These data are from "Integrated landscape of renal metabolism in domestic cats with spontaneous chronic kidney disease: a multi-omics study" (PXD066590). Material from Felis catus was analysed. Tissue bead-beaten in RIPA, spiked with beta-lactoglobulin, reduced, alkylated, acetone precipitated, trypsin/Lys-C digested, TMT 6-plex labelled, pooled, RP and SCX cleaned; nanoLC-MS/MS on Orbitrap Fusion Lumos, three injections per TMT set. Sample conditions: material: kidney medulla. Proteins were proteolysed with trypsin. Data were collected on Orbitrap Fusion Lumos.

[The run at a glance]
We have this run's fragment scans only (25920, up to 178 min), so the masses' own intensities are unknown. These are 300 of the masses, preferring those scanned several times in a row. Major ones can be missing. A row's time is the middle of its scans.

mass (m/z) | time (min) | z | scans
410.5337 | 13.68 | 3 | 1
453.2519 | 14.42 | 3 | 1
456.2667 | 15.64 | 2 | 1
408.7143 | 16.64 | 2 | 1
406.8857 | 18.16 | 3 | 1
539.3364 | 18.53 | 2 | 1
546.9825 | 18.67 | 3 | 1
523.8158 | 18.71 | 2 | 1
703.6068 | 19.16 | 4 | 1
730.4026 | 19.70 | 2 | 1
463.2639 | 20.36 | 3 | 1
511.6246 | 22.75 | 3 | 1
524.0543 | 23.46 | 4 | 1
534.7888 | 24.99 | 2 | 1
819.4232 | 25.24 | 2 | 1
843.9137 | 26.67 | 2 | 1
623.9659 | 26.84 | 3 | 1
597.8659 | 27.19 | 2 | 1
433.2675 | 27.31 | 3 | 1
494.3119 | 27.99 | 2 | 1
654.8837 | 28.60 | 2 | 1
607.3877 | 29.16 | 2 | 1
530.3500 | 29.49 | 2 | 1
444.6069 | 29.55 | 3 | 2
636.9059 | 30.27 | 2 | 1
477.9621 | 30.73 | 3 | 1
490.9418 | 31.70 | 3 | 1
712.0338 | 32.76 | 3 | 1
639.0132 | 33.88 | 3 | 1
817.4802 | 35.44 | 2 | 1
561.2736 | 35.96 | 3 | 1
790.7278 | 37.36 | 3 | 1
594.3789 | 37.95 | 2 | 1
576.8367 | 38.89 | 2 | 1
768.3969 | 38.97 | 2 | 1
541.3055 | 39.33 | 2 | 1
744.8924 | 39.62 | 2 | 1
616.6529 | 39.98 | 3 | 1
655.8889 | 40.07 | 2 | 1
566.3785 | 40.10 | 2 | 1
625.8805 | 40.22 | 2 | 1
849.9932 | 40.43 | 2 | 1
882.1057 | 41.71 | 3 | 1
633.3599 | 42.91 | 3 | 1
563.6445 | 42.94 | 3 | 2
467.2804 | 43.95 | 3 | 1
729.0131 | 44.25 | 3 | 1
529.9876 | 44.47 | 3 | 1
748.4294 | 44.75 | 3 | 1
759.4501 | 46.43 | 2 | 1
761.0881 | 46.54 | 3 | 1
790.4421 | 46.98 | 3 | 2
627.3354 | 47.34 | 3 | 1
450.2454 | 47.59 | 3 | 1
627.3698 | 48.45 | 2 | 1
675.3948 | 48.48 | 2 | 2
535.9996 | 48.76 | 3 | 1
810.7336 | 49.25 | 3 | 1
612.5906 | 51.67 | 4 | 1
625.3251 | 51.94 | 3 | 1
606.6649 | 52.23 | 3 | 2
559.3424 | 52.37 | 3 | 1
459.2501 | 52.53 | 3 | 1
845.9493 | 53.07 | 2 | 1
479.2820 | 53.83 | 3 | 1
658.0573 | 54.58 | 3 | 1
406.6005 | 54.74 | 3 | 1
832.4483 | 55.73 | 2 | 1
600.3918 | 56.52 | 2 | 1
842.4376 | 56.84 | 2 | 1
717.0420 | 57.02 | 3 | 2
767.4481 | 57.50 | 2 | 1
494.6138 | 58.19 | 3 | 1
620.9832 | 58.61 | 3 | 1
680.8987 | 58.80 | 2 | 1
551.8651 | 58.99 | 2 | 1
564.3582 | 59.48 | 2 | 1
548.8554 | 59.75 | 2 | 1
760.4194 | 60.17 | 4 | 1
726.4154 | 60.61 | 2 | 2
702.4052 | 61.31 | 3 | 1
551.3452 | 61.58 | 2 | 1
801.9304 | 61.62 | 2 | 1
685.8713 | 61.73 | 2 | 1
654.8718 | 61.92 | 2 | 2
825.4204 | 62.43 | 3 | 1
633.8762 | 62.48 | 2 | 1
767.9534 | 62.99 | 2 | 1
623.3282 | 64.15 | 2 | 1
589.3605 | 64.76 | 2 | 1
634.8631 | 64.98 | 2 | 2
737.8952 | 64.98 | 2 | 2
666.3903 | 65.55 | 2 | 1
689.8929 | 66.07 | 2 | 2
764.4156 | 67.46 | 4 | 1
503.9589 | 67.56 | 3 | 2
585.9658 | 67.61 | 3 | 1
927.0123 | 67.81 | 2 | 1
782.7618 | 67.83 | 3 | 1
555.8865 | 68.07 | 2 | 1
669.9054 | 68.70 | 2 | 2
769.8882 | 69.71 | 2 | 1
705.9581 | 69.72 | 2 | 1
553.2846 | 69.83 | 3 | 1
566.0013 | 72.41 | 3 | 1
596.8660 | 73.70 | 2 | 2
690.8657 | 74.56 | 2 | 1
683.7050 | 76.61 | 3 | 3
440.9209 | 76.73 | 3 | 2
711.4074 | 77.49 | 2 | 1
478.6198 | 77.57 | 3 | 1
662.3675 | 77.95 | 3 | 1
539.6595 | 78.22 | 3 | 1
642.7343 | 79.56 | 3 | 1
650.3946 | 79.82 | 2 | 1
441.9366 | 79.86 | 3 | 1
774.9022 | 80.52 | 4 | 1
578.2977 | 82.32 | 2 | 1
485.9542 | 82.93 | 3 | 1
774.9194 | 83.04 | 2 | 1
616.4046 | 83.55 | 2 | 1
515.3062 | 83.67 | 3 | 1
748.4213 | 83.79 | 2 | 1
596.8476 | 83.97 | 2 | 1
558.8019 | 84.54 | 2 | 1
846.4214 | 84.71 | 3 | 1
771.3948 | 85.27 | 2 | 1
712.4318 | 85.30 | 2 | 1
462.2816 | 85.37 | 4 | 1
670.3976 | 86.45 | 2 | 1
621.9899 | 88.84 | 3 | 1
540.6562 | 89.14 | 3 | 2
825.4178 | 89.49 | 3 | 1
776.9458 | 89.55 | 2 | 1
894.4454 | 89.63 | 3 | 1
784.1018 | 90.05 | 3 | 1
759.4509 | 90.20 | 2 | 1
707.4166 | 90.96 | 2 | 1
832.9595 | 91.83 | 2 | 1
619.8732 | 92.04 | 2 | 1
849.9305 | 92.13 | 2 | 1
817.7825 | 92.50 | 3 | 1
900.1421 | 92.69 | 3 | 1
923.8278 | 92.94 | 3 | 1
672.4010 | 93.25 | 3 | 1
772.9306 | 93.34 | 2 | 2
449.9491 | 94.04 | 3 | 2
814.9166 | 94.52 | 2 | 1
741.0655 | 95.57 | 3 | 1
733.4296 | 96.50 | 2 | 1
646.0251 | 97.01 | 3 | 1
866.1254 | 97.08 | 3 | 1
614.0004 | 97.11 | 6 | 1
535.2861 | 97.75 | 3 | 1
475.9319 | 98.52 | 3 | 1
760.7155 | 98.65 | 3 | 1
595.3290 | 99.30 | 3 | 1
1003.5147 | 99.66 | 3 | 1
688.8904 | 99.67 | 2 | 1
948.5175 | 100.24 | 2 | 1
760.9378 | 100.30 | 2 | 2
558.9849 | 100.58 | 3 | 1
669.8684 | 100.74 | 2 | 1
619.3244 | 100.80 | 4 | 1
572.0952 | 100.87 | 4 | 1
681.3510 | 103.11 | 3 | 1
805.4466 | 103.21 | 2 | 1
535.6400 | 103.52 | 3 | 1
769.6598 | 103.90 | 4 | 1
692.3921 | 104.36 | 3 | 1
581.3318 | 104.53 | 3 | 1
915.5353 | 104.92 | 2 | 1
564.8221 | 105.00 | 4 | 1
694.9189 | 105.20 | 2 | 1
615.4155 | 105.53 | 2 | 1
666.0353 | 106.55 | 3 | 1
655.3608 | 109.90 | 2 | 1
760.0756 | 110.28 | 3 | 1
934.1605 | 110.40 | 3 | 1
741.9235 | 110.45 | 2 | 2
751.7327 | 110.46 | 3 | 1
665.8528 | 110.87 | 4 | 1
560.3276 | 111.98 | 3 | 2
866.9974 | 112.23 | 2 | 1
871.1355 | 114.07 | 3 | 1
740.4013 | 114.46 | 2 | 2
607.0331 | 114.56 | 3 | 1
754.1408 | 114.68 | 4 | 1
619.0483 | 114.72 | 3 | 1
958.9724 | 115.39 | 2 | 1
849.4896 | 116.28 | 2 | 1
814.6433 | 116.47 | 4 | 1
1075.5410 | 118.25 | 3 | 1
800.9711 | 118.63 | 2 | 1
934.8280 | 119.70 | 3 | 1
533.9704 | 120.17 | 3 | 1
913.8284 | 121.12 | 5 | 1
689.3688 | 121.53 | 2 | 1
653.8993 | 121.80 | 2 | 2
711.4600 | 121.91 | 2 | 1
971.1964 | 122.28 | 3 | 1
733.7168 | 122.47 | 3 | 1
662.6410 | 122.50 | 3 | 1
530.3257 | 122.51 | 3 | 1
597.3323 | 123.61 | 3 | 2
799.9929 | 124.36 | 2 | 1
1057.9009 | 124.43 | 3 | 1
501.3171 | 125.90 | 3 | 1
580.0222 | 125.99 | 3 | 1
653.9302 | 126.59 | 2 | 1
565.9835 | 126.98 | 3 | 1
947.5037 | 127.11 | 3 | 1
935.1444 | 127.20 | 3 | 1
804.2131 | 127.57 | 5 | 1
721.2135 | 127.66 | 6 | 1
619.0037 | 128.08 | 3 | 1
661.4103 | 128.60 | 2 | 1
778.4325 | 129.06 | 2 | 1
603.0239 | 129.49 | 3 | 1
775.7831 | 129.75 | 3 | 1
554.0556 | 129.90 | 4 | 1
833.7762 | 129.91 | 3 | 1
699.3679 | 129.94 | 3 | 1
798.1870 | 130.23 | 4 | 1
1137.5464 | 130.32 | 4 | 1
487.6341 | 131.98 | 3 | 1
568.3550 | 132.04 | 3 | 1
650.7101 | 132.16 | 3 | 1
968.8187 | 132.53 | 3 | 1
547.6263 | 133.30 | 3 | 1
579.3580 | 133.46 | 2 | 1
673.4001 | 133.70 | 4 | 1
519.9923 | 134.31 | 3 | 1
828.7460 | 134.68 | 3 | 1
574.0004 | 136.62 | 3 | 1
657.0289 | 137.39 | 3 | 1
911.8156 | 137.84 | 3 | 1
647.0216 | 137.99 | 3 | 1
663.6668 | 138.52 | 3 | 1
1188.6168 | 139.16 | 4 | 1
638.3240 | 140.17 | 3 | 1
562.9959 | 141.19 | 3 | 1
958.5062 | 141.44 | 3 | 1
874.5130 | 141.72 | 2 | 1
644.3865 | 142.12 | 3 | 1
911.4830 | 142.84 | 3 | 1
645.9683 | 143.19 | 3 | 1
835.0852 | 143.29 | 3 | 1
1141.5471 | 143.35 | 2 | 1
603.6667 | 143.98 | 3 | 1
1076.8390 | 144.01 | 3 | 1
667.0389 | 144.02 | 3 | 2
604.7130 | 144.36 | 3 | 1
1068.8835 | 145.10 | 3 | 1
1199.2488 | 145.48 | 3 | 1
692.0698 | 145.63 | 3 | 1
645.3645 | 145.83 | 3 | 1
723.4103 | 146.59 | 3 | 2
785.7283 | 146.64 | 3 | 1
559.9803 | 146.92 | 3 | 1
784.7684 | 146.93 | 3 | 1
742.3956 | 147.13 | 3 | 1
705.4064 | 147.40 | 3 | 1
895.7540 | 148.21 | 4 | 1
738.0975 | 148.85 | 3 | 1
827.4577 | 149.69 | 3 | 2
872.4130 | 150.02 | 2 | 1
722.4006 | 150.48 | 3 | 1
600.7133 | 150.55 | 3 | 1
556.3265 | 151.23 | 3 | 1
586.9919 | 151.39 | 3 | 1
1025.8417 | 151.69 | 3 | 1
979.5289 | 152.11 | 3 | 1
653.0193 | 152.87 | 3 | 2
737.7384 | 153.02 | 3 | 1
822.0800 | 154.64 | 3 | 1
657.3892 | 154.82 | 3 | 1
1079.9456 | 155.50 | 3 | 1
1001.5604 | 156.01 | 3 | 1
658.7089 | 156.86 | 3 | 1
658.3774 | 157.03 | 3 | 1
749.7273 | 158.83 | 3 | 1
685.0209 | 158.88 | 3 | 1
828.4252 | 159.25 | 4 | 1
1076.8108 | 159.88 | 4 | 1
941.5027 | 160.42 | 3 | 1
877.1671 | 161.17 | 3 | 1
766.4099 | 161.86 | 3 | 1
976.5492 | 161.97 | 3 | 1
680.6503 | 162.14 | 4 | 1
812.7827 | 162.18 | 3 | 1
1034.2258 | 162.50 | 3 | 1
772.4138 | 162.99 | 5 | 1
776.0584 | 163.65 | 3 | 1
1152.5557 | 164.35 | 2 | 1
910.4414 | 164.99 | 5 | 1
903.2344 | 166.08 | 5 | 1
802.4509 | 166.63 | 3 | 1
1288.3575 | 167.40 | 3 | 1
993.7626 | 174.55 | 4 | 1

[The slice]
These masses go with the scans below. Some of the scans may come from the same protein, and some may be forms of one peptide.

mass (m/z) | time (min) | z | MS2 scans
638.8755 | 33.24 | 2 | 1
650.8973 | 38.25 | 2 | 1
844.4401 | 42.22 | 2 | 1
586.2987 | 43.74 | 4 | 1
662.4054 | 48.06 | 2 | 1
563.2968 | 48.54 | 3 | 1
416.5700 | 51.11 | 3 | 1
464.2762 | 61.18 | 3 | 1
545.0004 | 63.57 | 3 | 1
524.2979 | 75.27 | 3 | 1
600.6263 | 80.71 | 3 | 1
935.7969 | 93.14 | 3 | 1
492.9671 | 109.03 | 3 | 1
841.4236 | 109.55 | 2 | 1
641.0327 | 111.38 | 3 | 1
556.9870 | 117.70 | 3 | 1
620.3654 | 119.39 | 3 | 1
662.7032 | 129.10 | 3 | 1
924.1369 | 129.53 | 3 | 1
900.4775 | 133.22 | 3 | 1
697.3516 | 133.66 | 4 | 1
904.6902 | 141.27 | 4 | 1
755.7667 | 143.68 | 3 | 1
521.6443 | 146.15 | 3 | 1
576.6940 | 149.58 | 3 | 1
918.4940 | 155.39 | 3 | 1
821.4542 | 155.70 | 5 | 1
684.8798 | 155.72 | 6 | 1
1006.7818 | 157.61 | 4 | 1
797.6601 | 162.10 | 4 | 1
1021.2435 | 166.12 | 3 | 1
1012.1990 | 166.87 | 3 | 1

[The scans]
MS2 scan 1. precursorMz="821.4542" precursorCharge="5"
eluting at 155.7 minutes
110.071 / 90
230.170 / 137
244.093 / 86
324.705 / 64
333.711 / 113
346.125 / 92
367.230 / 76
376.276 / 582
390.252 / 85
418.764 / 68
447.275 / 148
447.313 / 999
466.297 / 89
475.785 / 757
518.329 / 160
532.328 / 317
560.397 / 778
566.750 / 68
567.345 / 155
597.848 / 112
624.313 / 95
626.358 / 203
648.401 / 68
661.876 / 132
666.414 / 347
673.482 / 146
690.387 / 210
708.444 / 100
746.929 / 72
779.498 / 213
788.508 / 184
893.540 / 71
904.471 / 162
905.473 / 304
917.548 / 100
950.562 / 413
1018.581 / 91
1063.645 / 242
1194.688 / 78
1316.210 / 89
Proposed peptides:
#1 [+229.1629]-HVTVIGGGLMGAGIAQVAAATGHTVMLVDQTEDILAK[+229.1629]: 99%
Labelled peaks: imm(H) at 110.071, whole tag at 230.170, internal DQ at 244.093, b4-18^2 at 324.705, b4^2 at 333.711, internal TED at 346.125, b1 at 367.230, y1 at 376.276, b5^2 at 390.252, b6^2 at 418.764, b7^2 at 447.275, y2 at 447.313, b2 at 466.297, b8^2 at 475.785, b9^2 at 532.328, y3 at 560.397, b3 at 567.345, b10^2 at 597.848, b11^2 at 626.358, b4-18 at 648.401, b12^2 at 661.876, b4 at 666.414, y4 at 673.482, b13^2 at 690.387, b14^2 at 746.929, b5 at 779.498, y5 at 788.508, b7 at 893.540, y6 at 917.548, b8 at 950.562, b9 at 1063.645, b10 at 1194.688

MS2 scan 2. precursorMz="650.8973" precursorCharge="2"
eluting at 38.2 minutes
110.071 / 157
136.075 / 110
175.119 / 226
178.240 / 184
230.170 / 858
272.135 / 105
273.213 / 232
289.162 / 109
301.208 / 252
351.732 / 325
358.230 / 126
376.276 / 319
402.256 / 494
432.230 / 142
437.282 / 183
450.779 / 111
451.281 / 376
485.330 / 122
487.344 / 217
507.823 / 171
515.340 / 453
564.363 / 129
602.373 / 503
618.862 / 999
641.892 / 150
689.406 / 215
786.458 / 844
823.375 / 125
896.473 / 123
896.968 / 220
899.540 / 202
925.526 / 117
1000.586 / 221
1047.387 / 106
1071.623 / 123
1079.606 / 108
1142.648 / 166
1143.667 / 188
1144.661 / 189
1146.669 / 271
Proposed peptides:
#1 [+229.1629]-ATLPSPEK[+229.1629]: 99%
Labelled peaks: whole tag at 230.170, a1 at 273.213, b1 at 301.208, y1 at 376.276, b2 at 402.256, a3 at 487.344, b3 at 515.340, y3 at 602.373, parent-18^2 at 641.892, y4 at 689.406, y5 at 786.458, y6 at 899.540, b7 at 925.526, y7 at 1000.586

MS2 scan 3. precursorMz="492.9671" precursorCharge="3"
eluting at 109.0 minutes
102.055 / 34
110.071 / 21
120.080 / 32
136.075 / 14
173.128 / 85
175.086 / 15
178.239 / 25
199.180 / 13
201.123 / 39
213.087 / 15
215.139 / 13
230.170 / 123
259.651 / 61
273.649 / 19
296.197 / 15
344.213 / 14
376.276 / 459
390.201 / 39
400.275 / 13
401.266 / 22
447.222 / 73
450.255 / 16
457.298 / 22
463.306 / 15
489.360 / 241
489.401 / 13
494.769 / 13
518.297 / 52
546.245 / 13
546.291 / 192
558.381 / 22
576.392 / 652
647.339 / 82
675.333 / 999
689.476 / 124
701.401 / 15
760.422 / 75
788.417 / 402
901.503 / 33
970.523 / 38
Proposed peptides:
#1 [+229.1629]-C[+57.0215]GVEIISLK[+229.1629]: 99%
Labelled peaks: imm(E) at 102.055, internal IS-28 at 173.128, internal IS at 201.123, whole tag at 230.170, y1 at 376.276, b1 at 390.201, b2 at 447.222, y6-18^2 at 457.298, y2 at 489.360, a3 at 518.297, b3 at 546.291, y3-18 at 558.381, y3 at 576.392, a4 at 647.339, b4 at 675.333, y4 at 689.476, a5 at 760.422, b5 at 788.417, b6 at 901.503, b7-18 at 970.523

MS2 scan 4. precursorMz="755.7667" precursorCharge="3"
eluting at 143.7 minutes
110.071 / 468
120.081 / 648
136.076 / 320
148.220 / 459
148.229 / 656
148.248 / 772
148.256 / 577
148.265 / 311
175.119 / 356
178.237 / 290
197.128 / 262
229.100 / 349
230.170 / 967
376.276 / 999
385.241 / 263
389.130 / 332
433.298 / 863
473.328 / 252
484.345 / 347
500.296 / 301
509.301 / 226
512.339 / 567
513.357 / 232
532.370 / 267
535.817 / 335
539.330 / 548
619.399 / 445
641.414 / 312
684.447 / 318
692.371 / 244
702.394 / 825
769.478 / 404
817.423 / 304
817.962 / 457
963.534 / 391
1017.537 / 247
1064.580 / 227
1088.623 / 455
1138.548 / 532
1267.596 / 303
Proposed peptides:
#1 [+229.1629]-GLIQQFTAITGASESVGK[+229.1629]: 99%
Labelled peaks: imm(F) at 120.081, whole tag at 230.170, y1 at 376.276, y2 at 433.298, b3 at 513.357, y3 at 532.370, y4 at 619.399, b4 at 641.414, b5 at 769.478, y8 at 963.534, y9 at 1064.580, b8 at 1088.623

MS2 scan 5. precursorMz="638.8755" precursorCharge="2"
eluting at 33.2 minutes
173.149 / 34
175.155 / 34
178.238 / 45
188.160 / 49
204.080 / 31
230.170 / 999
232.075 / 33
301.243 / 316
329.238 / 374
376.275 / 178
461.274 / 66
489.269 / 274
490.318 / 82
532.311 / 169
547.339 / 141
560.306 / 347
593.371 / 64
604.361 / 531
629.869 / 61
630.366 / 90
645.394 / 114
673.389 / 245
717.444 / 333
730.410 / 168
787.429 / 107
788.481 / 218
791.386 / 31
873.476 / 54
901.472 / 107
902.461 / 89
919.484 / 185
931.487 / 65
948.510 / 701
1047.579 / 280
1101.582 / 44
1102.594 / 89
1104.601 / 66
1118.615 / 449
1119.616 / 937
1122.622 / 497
Proposed peptides:
#1 [+229.1629]-VC[+57.0215]ALGGNK[+229.1629]: 99%
Labelled peaks: internal C[+57.0215]A-28 at 204.080, whole tag at 230.170, internal C[+57.0215]A at 232.075, a1 at 301.243, b1 at 329.238, y1 at 376.275, a2 at 461.274, b2 at 489.269, y2 at 490.318, a3 at 532.311, y3 at 547.339, b3 at 560.306, y4 at 604.361, parent-18^2 at 629.869, parent-17^2 at 630.366, a4 at 645.394, b4 at 673.389, y5 at 717.444, b5 at 730.410, b6 at 787.429, y6 at 788.481, a7 at 873.476, b7 at 901.472, y7-17 at 931.487, y7 at 948.510

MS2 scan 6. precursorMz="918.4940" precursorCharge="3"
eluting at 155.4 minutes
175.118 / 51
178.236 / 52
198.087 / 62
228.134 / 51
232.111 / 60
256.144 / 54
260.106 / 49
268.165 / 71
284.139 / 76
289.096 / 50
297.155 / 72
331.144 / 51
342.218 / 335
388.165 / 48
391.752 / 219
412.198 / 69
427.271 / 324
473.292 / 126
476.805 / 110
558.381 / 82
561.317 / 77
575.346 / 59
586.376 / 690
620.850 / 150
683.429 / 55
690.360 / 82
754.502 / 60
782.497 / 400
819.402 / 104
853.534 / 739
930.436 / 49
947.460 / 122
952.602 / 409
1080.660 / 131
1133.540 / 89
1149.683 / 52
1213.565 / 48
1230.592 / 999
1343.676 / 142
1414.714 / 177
Proposed peptides:
#1 [+229.1629]-SVGLPVAVQC[+57.0215]VALPWQEELC[+57.0215]LR: 99%
Labelled peaks: y1 at 175.118, internal VQ at 228.134, internal C[+57.0215]V-28 at 232.111, internal PW-28 at 256.144, internal C[+57.0215]V at 260.106, internal GLP at 268.165, internal PW at 284.139, internal QC[+57.0215] at 289.096, internal C[+57.0215]VA at 331.144, internal VQC[+57.0215] at 388.165, internal PWQ at 412.198, b3 at 473.292, a4 at 558.381, y4 at 561.317, b4 at 586.376, b5 at 683.429, y5 at 690.360, a6 at 754.502, b6 at 782.497, y6 at 819.402, b7 at 853.534, y7-17 at 930.436, y7 at 947.460, b8 at 952.602, b9 at 1080.660, y8 at 1133.540, y9-17 at 1213.565, y9 at 1230.592, y10 at 1343.676, y11 at 1414.714

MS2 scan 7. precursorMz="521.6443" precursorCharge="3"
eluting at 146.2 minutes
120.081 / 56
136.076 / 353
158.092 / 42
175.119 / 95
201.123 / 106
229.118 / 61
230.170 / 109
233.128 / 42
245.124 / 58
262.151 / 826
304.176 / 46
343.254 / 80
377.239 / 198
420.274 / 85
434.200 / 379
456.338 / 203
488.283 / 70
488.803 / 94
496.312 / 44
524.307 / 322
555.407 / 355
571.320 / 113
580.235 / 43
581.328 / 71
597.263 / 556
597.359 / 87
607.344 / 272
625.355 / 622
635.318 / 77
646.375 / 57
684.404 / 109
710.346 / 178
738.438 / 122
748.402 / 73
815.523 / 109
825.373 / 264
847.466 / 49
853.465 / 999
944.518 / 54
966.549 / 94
Proposed peptides:
#1 [+229.1629]-LLVPYLM[+15.9949]EAIR: 99%
Labelled peaks: imm(Y) at 136.076, y1-17 at 158.092, y1 at 175.119, whole tag at 230.170, b1 at 343.254, b2 at 456.338, y4 at 488.283, b3 at 555.407, y5-64 at 571.320, y5 at 635.318, y6-64 at 684.404, y6 at 748.402, b5 at 815.523, y7-64 at 847.466, y8-64 at 944.518

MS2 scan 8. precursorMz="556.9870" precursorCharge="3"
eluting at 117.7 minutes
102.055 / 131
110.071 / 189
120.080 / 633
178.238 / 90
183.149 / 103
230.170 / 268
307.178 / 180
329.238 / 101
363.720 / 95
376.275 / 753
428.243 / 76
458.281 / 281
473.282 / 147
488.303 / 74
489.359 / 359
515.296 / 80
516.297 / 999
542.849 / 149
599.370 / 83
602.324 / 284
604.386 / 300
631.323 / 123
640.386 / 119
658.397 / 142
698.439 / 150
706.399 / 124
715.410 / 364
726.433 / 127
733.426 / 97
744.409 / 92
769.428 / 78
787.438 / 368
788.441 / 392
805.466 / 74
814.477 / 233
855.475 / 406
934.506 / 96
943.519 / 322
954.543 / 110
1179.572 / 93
Proposed peptides:
#1 [+229.1629]-GTQPLEVLEAVQR: 99%
Labelled peaks: imm(E) at 102.055, whole tag at 230.170, y4 at 473.282, a3 at 488.303, b3 at 516.297, y5 at 602.324, a5 at 698.439, y6 at 715.410, b5 at 726.433, y7 at 814.477, b6 at 855.475, y8 at 943.519, b7 at 954.543

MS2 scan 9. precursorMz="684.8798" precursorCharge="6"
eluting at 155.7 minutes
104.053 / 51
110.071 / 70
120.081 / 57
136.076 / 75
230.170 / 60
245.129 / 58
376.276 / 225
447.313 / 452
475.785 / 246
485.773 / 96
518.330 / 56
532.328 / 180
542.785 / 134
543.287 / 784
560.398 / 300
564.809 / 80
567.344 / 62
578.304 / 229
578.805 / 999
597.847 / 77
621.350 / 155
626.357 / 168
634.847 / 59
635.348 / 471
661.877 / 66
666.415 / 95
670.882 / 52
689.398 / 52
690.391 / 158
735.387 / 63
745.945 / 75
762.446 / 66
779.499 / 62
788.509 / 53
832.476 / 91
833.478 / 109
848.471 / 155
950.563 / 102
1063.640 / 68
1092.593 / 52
Proposed peptides:
#1 [+229.1629]-HVTVIGGGLMGAGIAQVAAATGHTVMLVDQTEDILAK[+229.1629] with an M+1 precursor: 90%
Labelled peaks: imm(M) at 104.053, imm(H) at 110.071, whole tag at 230.170, y1 at 376.276, y2 at 447.313, b8^2 at 475.785, b9^2 at 532.328, y3 at 560.398, b3 at 567.344, b10^2 at 597.847, b11^2 at 626.357, b12^2 at 661.877, b4 at 666.415, b13^2 at 690.391, b5 at 779.499, y5 at 788.509, b8 at 950.563, b9 at 1063.640

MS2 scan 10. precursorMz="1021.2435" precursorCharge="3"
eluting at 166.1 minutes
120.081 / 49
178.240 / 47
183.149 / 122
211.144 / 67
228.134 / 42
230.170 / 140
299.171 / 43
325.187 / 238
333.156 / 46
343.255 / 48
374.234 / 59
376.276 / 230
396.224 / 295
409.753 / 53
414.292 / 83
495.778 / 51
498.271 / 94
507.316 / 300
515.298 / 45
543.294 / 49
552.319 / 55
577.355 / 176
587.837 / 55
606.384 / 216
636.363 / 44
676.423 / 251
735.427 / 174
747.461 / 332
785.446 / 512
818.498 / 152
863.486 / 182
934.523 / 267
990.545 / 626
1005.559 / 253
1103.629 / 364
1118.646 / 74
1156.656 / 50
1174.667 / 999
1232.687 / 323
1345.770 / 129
Proposed peptides:
#1 [+229.1629]-LAYVAAGDLAPINAFIGGLAAQEVMK[+229.1629]: 99%
Labelled peaks: imm(F) at 120.081, internal PI-28 at 183.149, internal PI at 211.144, internal IN at 228.134, whole tag at 230.170, internal INA at 299.171, internal PIN at 325.187, internal NAF at 333.156, b1 at 343.255, y1 at 376.276, internal APIN at 396.224, b2 at 414.292, y2 at 507.316, internal PINAF at 543.294, b3 at 577.355, y3 at 606.384, b4 at 676.423, y4 at 735.427, b5 at 747.461, b6 at 818.498, y5 at 863.486, y6 at 934.523, b8 at 990.545, y7 at 1005.559, b9 at 1103.629, y8 at 1118.646, b10-18 at 1156.656, b10 at 1174.667, y10 at 1232.687, y11 at 1345.770

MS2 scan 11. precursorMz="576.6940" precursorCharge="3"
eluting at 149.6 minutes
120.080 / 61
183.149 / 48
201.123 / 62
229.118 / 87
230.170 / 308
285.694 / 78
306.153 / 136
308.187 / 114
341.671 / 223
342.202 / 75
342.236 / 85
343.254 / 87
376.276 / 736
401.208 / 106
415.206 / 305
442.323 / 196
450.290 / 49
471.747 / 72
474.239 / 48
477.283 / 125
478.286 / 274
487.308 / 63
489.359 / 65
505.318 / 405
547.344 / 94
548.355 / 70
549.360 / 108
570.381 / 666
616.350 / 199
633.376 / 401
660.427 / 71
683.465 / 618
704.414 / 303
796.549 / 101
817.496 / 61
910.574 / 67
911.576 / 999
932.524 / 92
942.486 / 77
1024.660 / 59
Proposed peptides:
#1 [+229.1629]-LVQLLDLAQEK[+229.1629]: 99%
Labelled peaks: internal LD-28 at 201.123, internal LD at 229.118, whole tag at 230.170, y3-18^2 at 308.187, internal LLD at 342.202, b1 at 343.254, y1 at 376.276, b2 at 442.323, y2-18 at 487.308, y2 at 505.318, b3 at 570.381, y3-17 at 616.350, y3 at 633.376, b4 at 683.465, y4 at 704.414, b5 at 796.549, y5 at 817.496, b6 at 911.576, y6 at 932.524, b7 at 1024.660

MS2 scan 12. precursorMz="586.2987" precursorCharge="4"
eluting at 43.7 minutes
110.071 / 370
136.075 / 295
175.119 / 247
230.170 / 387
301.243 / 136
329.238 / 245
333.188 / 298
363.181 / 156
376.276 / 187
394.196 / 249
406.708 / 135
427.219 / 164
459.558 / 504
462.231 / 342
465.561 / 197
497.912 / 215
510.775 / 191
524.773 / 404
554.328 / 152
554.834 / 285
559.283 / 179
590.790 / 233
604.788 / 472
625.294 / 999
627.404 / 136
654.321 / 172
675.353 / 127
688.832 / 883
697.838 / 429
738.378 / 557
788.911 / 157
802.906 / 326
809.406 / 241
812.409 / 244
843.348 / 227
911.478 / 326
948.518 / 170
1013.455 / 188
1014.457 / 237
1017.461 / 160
Proposed peptides:
#1 [+229.1629]-VDSSGHVHC[+57.0215]VSPLLYETGR: 99%
Labelled peaks: imm(H) at 110.071, imm(Y) at 136.075, y1 at 175.119, whole tag at 230.170, a1 at 301.243, b1 at 329.238, y3 at 333.188, b6^2 at 406.708, y4 at 462.231, b11^3 at 465.561, b12^3 at 497.912, b8^2 at 524.773, b9^2 at 604.788, y5 at 625.294, b10^2 at 654.321, b5 at 675.353, b11-18^2 at 688.832, b11^2 at 697.838, y6 at 738.378, b13^2 at 802.906, b6 at 812.409, b7 at 911.478, y8 at 948.518

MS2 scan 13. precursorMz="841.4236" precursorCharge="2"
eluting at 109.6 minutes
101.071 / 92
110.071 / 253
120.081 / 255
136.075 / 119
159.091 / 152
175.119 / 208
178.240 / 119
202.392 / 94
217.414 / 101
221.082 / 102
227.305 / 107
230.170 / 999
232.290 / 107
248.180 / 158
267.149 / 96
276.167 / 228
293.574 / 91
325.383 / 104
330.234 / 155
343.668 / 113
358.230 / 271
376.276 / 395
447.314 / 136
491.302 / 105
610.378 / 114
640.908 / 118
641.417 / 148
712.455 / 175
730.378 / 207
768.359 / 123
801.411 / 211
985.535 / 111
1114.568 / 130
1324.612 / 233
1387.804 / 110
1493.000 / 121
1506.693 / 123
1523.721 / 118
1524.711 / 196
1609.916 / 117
Proposed peptides:
#1 [+229.1629]-QGWEALAEYETR: 99%
Labelled peaks: imm(Q) at 101.071, imm(Y) at 136.075, imm(W) at 159.091, y1 at 175.119, whole tag at 230.170, y2 at 276.167, a1 at 330.234, b1 at 358.230, b4 at 730.378, y6 at 768.359, b5 at 801.411, b7 at 985.535, b8 at 1114.568, y11 at 1324.612

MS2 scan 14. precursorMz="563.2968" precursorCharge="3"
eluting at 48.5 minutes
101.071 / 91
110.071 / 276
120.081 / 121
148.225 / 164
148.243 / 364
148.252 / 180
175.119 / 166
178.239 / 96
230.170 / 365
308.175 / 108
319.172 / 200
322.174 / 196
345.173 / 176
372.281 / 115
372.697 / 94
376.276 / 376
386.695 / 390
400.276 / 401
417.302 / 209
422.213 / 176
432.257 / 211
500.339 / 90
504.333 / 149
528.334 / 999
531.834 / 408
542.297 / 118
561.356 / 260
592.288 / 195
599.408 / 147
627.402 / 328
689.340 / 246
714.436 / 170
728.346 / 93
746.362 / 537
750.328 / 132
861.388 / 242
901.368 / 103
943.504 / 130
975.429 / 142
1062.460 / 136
Proposed peptides:
#1 [+229.1629]-GLQVSNNGPC[+57.0215]LGSR: 99%
Labelled peaks: imm(Q) at 101.071, y1 at 175.119, whole tag at 230.170, y3 at 319.172, y6^2 at 345.173, a2 at 372.281, b2 at 400.276, y4 at 432.257, a3 at 500.339, b3 at 528.334, y5 at 592.288, a4 at 599.408, b4 at 627.402, y6 at 689.340, b5 at 714.436, y7-18 at 728.346, y7 at 746.362

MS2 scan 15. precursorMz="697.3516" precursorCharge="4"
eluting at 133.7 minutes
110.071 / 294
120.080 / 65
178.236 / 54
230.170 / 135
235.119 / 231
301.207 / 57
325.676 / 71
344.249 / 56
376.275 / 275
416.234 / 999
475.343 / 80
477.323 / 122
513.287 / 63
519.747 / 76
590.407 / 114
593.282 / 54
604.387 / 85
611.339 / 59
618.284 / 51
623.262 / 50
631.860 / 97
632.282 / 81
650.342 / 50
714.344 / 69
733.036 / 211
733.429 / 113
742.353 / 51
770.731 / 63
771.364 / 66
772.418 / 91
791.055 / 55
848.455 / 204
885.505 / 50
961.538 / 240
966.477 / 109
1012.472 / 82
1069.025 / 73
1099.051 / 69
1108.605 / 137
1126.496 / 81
Proposed peptides:
#1 [+229.1629]-ADPHLC[+57.0215]DFLENHFLDEEVK[+229.1629]: 99%
Labelled peaks: imm(H) at 110.071, imm(F) at 120.080, whole tag at 230.170, internal PH at 235.119, b1 at 301.207, b4^2 at 325.676, y1 at 376.275, b2 at 416.234, y2 at 475.343, b3 at 513.287, b7^2 at 519.747, b8^2 at 593.282, y3 at 604.387, internal PHLC[+57.0215]D at 623.262, b4 at 650.342, b10^2 at 714.344, y4 at 733.429, b11^2 at 771.364, y17^3 at 791.055, y5 at 848.455, y6 at 961.538, y15^2 at 1069.025, y7 at 1108.605

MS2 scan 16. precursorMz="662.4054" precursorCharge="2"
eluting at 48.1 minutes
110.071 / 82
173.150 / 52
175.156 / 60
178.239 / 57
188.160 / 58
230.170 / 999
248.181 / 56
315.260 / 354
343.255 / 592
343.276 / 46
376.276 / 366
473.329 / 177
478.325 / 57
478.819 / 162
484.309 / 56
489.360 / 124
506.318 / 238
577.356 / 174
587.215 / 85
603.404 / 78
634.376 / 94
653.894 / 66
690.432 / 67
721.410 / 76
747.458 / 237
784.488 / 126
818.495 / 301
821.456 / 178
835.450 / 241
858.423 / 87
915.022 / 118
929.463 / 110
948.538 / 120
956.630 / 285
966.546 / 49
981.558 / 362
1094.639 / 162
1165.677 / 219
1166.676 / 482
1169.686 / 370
Proposed peptides:
#1 [+229.1629]-LYAGSNIK[+229.1629]: 99%
Labelled peaks: whole tag at 230.170, a1 at 315.260, b1 at 343.255, y1 at 376.276, a2 at 478.325, y2 at 489.360, b2 at 506.318, b3 at 577.356, y3 at 603.404, b4 at 634.376, parent-17^2 at 653.894, y4 at 690.432, b5 at 721.410, y5 at 747.458, y6 at 818.495, b6 at 835.450, b7 at 948.538, y7 at 981.558

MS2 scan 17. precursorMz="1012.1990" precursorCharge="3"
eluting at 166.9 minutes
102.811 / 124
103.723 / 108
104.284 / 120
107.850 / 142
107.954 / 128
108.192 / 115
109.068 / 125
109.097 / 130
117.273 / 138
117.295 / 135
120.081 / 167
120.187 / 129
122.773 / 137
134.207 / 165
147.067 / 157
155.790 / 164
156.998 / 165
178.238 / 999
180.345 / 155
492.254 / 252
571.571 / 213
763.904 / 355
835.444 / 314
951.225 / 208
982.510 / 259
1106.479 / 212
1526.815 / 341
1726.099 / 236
Proposed peptides:
#1 [+229.1629]-MMFPVFLGEQVPPETLASTLAELER: 60%
Labelled peaks: imm(F) at 120.081, b2 at 492.254, y14^2 at 763.904, b5 at 835.444, b6 at 982.510, y14 at 1526.815

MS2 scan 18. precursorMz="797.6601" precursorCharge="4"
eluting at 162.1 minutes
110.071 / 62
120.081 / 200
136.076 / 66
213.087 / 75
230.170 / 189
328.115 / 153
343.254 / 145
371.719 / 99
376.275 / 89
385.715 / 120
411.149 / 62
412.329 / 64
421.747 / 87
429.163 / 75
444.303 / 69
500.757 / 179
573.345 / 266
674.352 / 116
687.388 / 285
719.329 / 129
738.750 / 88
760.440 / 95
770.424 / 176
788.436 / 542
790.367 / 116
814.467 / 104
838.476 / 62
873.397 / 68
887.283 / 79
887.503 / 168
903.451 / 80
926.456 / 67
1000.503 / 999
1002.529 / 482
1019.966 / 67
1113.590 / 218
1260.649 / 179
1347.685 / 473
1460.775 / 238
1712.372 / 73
Proposed peptides:
#1 [+229.1629]-ITENTVDPSPDDTLISFLPLAHMFER: 99%
Labelled peaks: imm(H) at 110.071, imm(F) at 120.081, internal DP at 213.087, whole tag at 230.170, internal PDD at 328.115, b1 at 343.254, internal PDDT at 429.163, b2 at 444.303, y8^2 at 500.757, b3 at 573.345, y11^2 at 674.352, b4 at 687.388, y5 at 719.329, a5 at 760.440, b5-18 at 770.424, b5 at 788.436, y6 at 790.367, b6 at 887.503, y7 at 903.451, y8 at 1000.503, b7 at 1002.529, y9 at 1113.590, y10 at 1260.649, y11 at 1347.685, y12 at 1460.775

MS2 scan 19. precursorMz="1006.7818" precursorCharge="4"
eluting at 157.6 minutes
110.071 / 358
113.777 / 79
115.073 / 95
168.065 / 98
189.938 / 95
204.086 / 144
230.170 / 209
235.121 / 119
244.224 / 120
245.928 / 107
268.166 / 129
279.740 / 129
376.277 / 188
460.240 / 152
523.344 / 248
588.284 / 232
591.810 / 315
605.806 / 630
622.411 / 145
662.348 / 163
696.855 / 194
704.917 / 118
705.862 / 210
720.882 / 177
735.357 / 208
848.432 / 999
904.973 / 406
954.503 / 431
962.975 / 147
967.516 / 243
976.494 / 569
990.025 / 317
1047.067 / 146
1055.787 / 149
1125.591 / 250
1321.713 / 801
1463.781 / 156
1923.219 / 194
Proposed peptides:
#1 [+229.1629]-DQDFLAGPHISVADLVAITELMHPVSAGC[+57.0215]QVFK[+229.1629]: 99%
Labelled peaks: imm(H) at 110.071, whole tag at 230.170, y1 at 376.277, y2 at 523.344, b3 at 588.284, b9^2 at 605.806, y3 at 622.411, b10^2 at 662.348, b11-18^2 at 696.855, b11^2 at 705.862, y11-18^2 at 720.882, b4 at 735.357, b5 at 848.432, b15^2 at 904.973, b16^2 at 954.503, y6 at 967.516, b7 at 976.494, b17^2 at 990.025, y8 at 1125.591, y10 at 1321.713

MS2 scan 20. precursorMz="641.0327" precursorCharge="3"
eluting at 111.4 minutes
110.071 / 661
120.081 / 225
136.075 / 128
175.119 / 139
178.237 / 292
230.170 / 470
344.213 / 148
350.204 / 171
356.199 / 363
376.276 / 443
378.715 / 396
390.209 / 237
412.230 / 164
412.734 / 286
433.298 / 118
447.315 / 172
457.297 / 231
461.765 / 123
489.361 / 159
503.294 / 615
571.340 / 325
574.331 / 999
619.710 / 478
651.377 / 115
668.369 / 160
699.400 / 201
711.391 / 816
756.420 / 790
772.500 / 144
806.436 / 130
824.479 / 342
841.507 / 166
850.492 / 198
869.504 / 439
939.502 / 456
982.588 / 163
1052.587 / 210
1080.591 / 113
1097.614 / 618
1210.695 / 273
Proposed peptides:
#1 [+229.1629]-NLNQGLLDLHALGSAR: 99%
Labelled peaks: imm(H) at 110.071, y1 at 175.119, whole tag at 230.170, b1 at 344.213, y7^2 at 356.199, y4 at 390.209, b2 at 457.297, y5 at 503.294, b3 at 571.340, y6 at 574.331, b4 at 699.400, y7 at 711.391, b5 at 756.420, y8 at 824.479, a6 at 841.507, b6 at 869.504, y9 at 939.502, b7 at 982.588, y10 at 1052.587, b8-17 at 1080.591, b8 at 1097.614, b9 at 1210.695

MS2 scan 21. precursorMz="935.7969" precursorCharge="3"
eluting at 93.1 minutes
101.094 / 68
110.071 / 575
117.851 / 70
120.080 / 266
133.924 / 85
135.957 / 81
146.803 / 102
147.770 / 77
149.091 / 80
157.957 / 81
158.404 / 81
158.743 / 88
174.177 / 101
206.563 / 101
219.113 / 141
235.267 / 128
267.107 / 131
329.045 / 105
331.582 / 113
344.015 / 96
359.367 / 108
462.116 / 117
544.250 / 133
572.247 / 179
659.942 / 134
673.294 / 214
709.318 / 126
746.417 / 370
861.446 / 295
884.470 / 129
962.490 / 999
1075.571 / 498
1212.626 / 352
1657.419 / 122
Proposed peptides:
#1 FASEHTIFASNTSSLHITDIANATTR: 90%
Labelled peaks: imm(H) at 110.071, imm(F) at 120.080, b2 at 219.113, internal EH at 267.107, a5 at 544.250, b5 at 572.247, b6 at 673.294, y7 at 746.417, y8 at 861.446, y9 at 962.490, y10 at 1075.571, y11 at 1212.626

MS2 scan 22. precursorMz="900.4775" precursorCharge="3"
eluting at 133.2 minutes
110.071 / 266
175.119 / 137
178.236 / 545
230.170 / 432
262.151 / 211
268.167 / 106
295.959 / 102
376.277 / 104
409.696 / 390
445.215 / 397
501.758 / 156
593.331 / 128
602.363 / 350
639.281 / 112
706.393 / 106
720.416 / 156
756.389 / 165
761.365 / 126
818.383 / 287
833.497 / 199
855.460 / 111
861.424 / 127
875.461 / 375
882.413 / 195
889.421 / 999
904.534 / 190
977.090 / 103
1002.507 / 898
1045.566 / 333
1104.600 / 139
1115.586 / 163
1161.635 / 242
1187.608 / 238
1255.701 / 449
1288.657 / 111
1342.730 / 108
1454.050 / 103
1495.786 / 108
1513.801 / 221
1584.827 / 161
Proposed peptides:
#1 [+229.1629]-GGSSGGEGALIAGGGSPLGLGTDIGGSIR: 90%
Labelled peaks: y1 at 175.119, whole tag at 230.170, internal PLG at 268.167, y6 at 602.363, b7 at 761.365, b8 at 818.383, a9 at 861.424, y9 at 875.461, b9 at 889.421, b10 at 1002.507, y11 at 1045.566, b11 at 1115.586, y13 at 1255.701, y14 at 1342.730, y17-18 at 1495.786, y17 at 1513.801, y18 at 1584.827

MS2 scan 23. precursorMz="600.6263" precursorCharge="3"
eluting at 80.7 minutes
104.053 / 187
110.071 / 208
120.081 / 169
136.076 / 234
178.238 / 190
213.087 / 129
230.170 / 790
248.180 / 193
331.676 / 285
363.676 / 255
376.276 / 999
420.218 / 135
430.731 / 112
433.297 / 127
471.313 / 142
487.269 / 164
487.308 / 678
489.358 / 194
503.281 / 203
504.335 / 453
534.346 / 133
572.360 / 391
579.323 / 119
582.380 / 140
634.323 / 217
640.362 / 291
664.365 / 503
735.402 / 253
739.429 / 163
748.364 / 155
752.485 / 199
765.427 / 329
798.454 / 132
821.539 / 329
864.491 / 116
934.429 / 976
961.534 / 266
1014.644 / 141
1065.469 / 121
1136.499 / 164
Proposed peptides:
#1 [+229.1629]-SWMNADMAC[+57.0215]QK[+229.1629]: 99%
Labelled peaks: imm(M) at 104.053, whole tag at 230.170, y1 at 376.276, y2-17 at 487.308, b2 at 503.281, y2 at 504.335, b3 at 634.323, y3 at 664.365, y4 at 735.402, b4 at 748.364, b6 at 934.429, b7 at 1065.469, b8 at 1136.499

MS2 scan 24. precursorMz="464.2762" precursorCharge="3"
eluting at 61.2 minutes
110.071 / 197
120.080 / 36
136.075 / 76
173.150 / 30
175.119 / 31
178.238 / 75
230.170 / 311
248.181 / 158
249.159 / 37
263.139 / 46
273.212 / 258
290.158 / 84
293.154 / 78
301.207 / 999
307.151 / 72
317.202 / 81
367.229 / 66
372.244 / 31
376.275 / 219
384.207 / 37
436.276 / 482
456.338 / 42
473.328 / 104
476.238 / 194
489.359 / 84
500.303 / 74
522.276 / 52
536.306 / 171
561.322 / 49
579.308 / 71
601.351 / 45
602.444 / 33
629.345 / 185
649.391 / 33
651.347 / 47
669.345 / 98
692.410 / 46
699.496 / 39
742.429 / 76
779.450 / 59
Proposed peptides:
#1 [+229.1629]-AAQELLC[+57.0215]K[+229.1629]: 99%
Labelled peaks: whole tag at 230.170, a1 at 273.212, b1 at 301.207, b2 at 372.244, y1 at 376.275, b3 at 500.303, y2 at 536.306, a4 at 601.351, b4 at 629.345, y3 at 649.391, b5 at 742.429

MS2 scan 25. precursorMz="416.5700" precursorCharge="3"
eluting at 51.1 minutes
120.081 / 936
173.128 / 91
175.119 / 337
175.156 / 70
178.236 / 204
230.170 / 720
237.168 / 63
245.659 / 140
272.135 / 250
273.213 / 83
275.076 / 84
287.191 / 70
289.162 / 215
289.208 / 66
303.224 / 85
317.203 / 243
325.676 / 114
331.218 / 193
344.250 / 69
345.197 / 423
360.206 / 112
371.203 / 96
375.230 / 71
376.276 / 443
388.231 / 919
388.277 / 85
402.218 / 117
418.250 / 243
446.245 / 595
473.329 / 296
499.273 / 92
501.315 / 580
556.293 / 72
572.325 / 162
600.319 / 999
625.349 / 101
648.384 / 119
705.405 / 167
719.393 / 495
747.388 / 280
Proposed peptides:
#1 [+229.1629]-DTPGFIVNR: 99%
Labelled peaks: imm(F) at 120.081, y1 at 175.119, whole tag at 230.170, y2-17 at 272.135, y2 at 289.162, a1 at 317.203, b1 at 345.197, y3-17 at 371.203, y3 at 388.231, a2 at 418.250, b2 at 446.245, y4 at 501.315, a4 at 572.325, b4 at 600.319, y5 at 648.384, y6 at 705.405, a5 at 719.393, b5 at 747.388

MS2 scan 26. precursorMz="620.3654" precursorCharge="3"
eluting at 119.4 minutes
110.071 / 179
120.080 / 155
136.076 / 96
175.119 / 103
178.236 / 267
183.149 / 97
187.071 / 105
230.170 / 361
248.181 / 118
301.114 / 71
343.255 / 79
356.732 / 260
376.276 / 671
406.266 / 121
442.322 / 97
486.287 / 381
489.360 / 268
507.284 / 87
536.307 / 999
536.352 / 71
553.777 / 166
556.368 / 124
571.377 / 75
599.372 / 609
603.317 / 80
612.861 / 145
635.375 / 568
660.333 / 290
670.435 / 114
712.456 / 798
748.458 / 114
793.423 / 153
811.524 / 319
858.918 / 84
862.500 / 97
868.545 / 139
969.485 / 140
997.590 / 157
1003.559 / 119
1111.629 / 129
Proposed peptides:
#1 [+229.1629]-AANILVGENLVC[+57.0215]K[+229.1629]: 99%
Labelled peaks: internal GE at 187.071, whole tag at 230.170, internal GEN at 301.114, y1 at 376.276, b3 at 486.287, y2 at 536.307, a4 at 571.377, b4 at 599.372, y3 at 635.375, b5 at 712.456, y4 at 748.458, b6 at 811.524, y5 at 862.500, b7 at 868.545, b8 at 997.590, b9 at 1111.629

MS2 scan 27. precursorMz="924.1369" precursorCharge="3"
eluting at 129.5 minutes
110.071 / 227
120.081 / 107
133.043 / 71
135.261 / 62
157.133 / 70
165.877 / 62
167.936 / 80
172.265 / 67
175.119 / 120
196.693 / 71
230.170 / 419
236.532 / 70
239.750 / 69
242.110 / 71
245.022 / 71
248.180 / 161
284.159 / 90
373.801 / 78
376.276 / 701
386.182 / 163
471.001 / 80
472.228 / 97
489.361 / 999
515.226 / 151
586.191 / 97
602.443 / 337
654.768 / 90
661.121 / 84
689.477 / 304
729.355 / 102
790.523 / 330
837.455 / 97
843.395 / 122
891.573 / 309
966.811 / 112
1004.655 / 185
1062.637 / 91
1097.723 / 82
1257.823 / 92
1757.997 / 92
Proposed peptides:
#1 TFHETLNC[+57.0215]C[+57.0215]GSSTLSALTTSILK[+229.1629]: 99%
Labelled peaks: imm(H) at 110.071, imm(F) at 120.081, imm(C(cam)) at 133.043, whole tag at 230.170, y1 at 376.276, b3 at 386.182, y2 at 489.361, b4 at 515.226, y3 at 602.443, y4 at 689.477, b6 at 729.355, y5 at 790.523, b7 at 843.395, y6 at 891.573, y7 at 1004.655

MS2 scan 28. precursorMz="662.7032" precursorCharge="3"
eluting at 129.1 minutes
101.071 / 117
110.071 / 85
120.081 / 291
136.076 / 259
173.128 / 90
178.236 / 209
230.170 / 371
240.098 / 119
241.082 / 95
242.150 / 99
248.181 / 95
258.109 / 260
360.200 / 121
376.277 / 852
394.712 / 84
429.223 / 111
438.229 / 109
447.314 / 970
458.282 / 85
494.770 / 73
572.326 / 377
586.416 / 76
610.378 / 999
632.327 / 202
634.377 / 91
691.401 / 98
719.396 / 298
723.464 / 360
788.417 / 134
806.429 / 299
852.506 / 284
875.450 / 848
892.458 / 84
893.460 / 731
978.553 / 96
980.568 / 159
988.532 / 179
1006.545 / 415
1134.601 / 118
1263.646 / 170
Proposed peptides:
#1 [+229.1629]-VENFSSIQELYAK[+229.1629]: 99%
Labelled peaks: imm(Q) at 101.071, imm(F) at 120.081, imm(Y) at 136.076, whole tag at 230.170, internal QE-18 at 240.098, internal IQ at 242.150, internal QE at 258.109, y1 at 376.277, y2 at 447.314, b2 at 458.282, b3 at 572.326, y3 at 610.378, a4 at 691.401, b4 at 719.396, y4 at 723.464, b5-18 at 788.417, b5 at 806.429, y5 at 852.506, b6-18 at 875.450, b6 at 893.460, a7 at 978.553, y6 at 980.568, b7-18 at 988.532, b7 at 1006.545, b8 at 1134.601, b9 at 1263.646

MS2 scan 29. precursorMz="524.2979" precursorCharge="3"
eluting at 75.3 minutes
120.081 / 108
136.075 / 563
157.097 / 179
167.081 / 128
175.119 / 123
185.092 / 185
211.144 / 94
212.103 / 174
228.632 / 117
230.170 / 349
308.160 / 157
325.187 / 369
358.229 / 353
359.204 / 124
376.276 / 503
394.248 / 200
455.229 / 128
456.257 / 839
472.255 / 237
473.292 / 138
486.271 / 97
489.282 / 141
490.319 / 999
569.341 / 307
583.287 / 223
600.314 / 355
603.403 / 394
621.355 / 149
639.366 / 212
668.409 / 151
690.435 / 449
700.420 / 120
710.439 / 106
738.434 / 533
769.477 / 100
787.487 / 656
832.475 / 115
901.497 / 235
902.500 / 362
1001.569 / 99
Proposed peptides:
#1 NPLFQPSPSLNK[+229.1629]: 99%
Labelled peaks: imm(F) at 120.081, internal PS-28 at 157.097, internal PS-18 at 167.081, internal PS at 185.092, internal PL at 211.144, b2 at 212.103, whole tag at 230.170, b3-17 at 308.160, b3 at 325.187, y1 at 376.276, y5^2 at 394.248, b4-17 at 455.229, b4 at 472.255, y2-17 at 473.292, internal PLFQ at 486.271, y2 at 490.319, b5-17 at 583.287, b5 at 600.314, y3 at 603.403, y4 at 690.435, y5-18 at 769.477, y5 at 787.487

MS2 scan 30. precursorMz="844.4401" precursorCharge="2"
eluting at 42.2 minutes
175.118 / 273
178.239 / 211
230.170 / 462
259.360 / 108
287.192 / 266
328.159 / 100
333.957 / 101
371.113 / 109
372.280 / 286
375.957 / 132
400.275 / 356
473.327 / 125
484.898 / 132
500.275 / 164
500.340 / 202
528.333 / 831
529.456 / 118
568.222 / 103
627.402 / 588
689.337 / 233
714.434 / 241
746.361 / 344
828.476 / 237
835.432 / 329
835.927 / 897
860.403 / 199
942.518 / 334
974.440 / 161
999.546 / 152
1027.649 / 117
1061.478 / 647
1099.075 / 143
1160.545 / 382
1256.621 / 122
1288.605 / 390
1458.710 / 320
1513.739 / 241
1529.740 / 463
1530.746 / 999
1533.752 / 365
The same neutral mass as scan 14, at another charge, but 6 min earlier. Shared peaks include that scan's b2, b3, b4, b5, y1, y6 and y7.
Proposed peptides:
#1 [+229.1629]-GLQVSNNGPC[+57.0215]LGSR: 99%
Labelled peaks: y1 at 175.118, whole tag at 230.170, b1 at 287.192, a2 at 372.280, b2 at 400.275, a3 at 500.340, b3 at 528.333, b4 at 627.402, y6 at 689.337, b5 at 714.434, y7 at 746.361, b6 at 828.476, parent-18^2 at 835.432, parent-17^2 at 835.927, y8 at 860.403, b7 at 942.518, y9 at 974.440, b8 at 999.546, y10 at 1061.478, y11 at 1160.545, b10 at 1256.621, y12 at 1288.605

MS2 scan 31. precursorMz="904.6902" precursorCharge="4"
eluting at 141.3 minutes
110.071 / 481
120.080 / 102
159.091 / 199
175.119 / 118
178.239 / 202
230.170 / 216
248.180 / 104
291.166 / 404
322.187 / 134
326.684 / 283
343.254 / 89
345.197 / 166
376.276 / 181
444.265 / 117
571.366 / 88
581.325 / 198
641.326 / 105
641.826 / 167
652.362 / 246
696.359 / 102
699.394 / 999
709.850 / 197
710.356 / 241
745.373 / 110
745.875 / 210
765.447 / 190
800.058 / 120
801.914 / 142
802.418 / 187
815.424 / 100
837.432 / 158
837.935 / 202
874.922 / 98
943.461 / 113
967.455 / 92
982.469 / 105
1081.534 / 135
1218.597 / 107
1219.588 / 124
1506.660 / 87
Proposed peptides:
#1 [+229.1629]-DVHALWSNEHALAWHLGDDFQEDPVAWAR with an M+1 precursor: 95%
Labelled peaks: imm(H) at 110.071, imm(F) at 120.080, imm(W) at 159.091, y1 at 175.119, whole tag at 230.170, b3^2 at 291.166, internal HAL at 322.187, b4^2 at 326.684, b1 at 345.197, b2 at 444.265, b3 at 581.325, b9^2 at 641.326, b9^2+i at 641.826, b4 at 652.362, y6 at 699.394, b10^2 at 709.850, b10^2+i at 710.356, b11^2 at 745.373, b11^2+i at 745.875, b5 at 765.447, b12^2 at 801.914, b12^2+i at 802.418, b13^2 at 837.432, b13^2+i at 837.935, y8 at 943.461, y10 at 1218.597

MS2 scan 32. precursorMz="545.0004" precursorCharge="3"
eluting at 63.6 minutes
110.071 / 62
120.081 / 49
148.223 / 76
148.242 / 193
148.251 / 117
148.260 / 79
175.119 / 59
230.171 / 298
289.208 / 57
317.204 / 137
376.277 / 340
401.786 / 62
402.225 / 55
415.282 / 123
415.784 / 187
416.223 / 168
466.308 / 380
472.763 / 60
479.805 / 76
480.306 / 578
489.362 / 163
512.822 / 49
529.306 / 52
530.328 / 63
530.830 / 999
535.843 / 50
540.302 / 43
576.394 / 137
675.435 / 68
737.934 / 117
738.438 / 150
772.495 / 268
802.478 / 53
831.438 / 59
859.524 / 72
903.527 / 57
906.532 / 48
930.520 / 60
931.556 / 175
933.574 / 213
Compared with scan 3, the neutral mass is about 156.10 Da heavier. The peaks in common include that scan's y1, y2 and y3. Moved by the same mass: that scan's b4 to 831.438 (b5 here).
Proposed peptides:
#1 [+229.1629]-RC[+57.0215]GVEIISLK[+229.1629]: 99%
Labelled peaks: whole tag at 230.171, y1 at 376.277, y5^2 at 401.786, b5^2 at 416.223, y6^2 at 466.308, b6^2 at 472.763, y2 at 489.362, b7^2 at 529.306, y8-17^2 at 535.843, y3 at 576.394, b5 at 831.438

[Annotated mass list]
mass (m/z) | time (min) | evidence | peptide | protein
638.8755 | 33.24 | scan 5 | [+229.1629]-VC[+57.0215]ALGGNK[+229.1629] | WDR1
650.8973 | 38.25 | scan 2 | [+229.1629]-ATLPSPEK[+229.1629] | UBA1
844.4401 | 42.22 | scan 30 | [+229.1629]-GLQVSNNGPC[+57.0215]LGSR | ACSL1
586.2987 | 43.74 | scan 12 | [+229.1629]-VDSSGHVHC[+57.0215]VSPLLYETGR | SUSD2
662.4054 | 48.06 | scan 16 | [+229.1629]-LYAGSNIK[+229.1629] | TXNRD1
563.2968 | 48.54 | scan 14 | [+229.1629]-GLQVSNNGPC[+57.0215]LGSR | ACSL1
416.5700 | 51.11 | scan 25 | [+229.1629]-DTPGFIVNR | HADH
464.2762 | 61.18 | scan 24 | [+229.1629]-AAQELLC[+57.0215]K[+229.1629] | PPL
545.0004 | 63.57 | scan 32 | [+229.1629]-RC[+57.0215]GVEIISLK[+229.1629] | ACSL1
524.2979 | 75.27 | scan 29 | NPLFQPSPSLNK[+229.1629] | HADH
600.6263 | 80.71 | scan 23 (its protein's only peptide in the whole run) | [+229.1629]-SWMNADMAC[+57.0215]QK[+229.1629] | C-type lectin domain-containing protein (A0ABI7VYN0) (rests on one peptide)
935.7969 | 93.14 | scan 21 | FASEHTIFASNTSSLHITDIANATTR | HADH
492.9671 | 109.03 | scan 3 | [+229.1629]-C[+57.0215]GVEIISLK[+229.1629] | ACSL1
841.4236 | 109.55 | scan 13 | [+229.1629]-QGWEALAEYETR | PPL
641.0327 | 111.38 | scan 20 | [+229.1629]-NLNQGLLDLHALGSAR | FTL
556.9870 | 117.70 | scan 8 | [+229.1629]-GTQPLEVLEAVQR | UBA1
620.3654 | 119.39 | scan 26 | [+229.1629]-AANILVGENLVC[+57.0215]K[+229.1629] | SRC
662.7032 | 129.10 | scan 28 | [+229.1629]-VENFSSIQELYAK[+229.1629] | GIPC2
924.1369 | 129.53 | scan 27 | TFHETLNC[+57.0215]C[+57.0215]GSSTLSALTTSILK[+229.1629] | CD81
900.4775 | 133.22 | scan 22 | [+229.1629]-GGSSGGEGALIAGGGSPLGLGTDIGGSIR | FAAH
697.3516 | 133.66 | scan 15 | [+229.1629]-ADPHLC[+57.0215]DFLENHFLDEEVK[+229.1629] | FTL
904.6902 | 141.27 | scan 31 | [+229.1629]-DVHALWSNEHALAWHLGDDFQEDPVAWAR with an M+1 precursor | SUSD2
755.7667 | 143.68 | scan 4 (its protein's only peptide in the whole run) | [+229.1629]-GLIQQFTAITGASESVGK[+229.1629] | UBXN7 (rests on one peptide)
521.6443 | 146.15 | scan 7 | [+229.1629]-LLVPYLM[+15.9949]EAIR | HADH
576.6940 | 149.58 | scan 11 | [+229.1629]-LVQLLDLAQEK[+229.1629] | PPL
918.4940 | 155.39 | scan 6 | [+229.1629]-SVGLPVAVQC[+57.0215]VALPWQEELC[+57.0215]LR | FAAH
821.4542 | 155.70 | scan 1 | [+229.1629]-HVTVIGGGLMGAGIAQVAAATGHTVMLVDQTEDILAK[+229.1629] | HADH
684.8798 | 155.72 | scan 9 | [+229.1629]-HVTVIGGGLMGAGIAQVAAATGHTVMLVDQTEDILAK[+229.1629] with an M+1 precursor | HADH
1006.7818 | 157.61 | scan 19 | [+229.1629]-DQDFLAGPHISVADLVAITELMHPVSAGC[+57.0215]QVFK[+229.1629] | glutathione transferase (A0ABI7ZEY2)
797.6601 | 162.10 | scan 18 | [+229.1629]-ITENTVDPSPDDTLISFLPLAHMFER | ACSL1
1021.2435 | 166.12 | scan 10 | [+229.1629]-LAYVAAGDLAPINAFIGGLAAQEVMK[+229.1629] | UBA1
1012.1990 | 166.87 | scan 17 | [+229.1629]-MMFPVFLGEQVPPETLASTLAELER (uncertain) | glutathione transferase (A0ABI7ZEY2), if the peptide is right

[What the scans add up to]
- Scans 1, 7, 9, 21, 25 and 29: 5 peptides of 3-hydroxyacyl-CoA dehydrogenase (HADH, A0ABI7YC58). These scans cover residues 29-65, 137-162, 213-232 and 284-295 of its 314 residues.
- Scans 2, 8 and 10: 3 peptides of Ubiquitin-like modifier-activating enzyme 1 (UBA1, A0ABI7WAR7). These scans cover residues 400-425, 695-707 and 845-852 of its 1072 residues.
- Scans 3, 14, 18, 30 and 32: 4 peptides of Long-chain-fatty-acid--CoA ligase (ACSL1, A0ABI7X0R7). These scans cover residues 99-112, 240-249 and 303-328 of its 724 residues.
- Scans 6 and 22: 2 peptides of fatty acid amide hydrolase (FAAH, A0ABI8A8D0). These scans cover residues 300-328 and 627-648 of its 664 residues.
- Scans 11, 13 and 24: 3 peptides of Periplakin (PPL, A0ABI7WEE3). These scans cover residues 346-353, 615-625 and 638-649 of its 1769 residues.
- Scans 12 and 31: 2 peptides of Sushi domain containing 2 (SUSD2, A0ABI7ZJR8). These scans cover residues 108-126 and 263-291 of its 823 residues.
- Scans 15 and 20: 2 peptides of Ferritin light chain (FTL, Q2MHN1). These scans cover residues 106-140 of its 175 residues.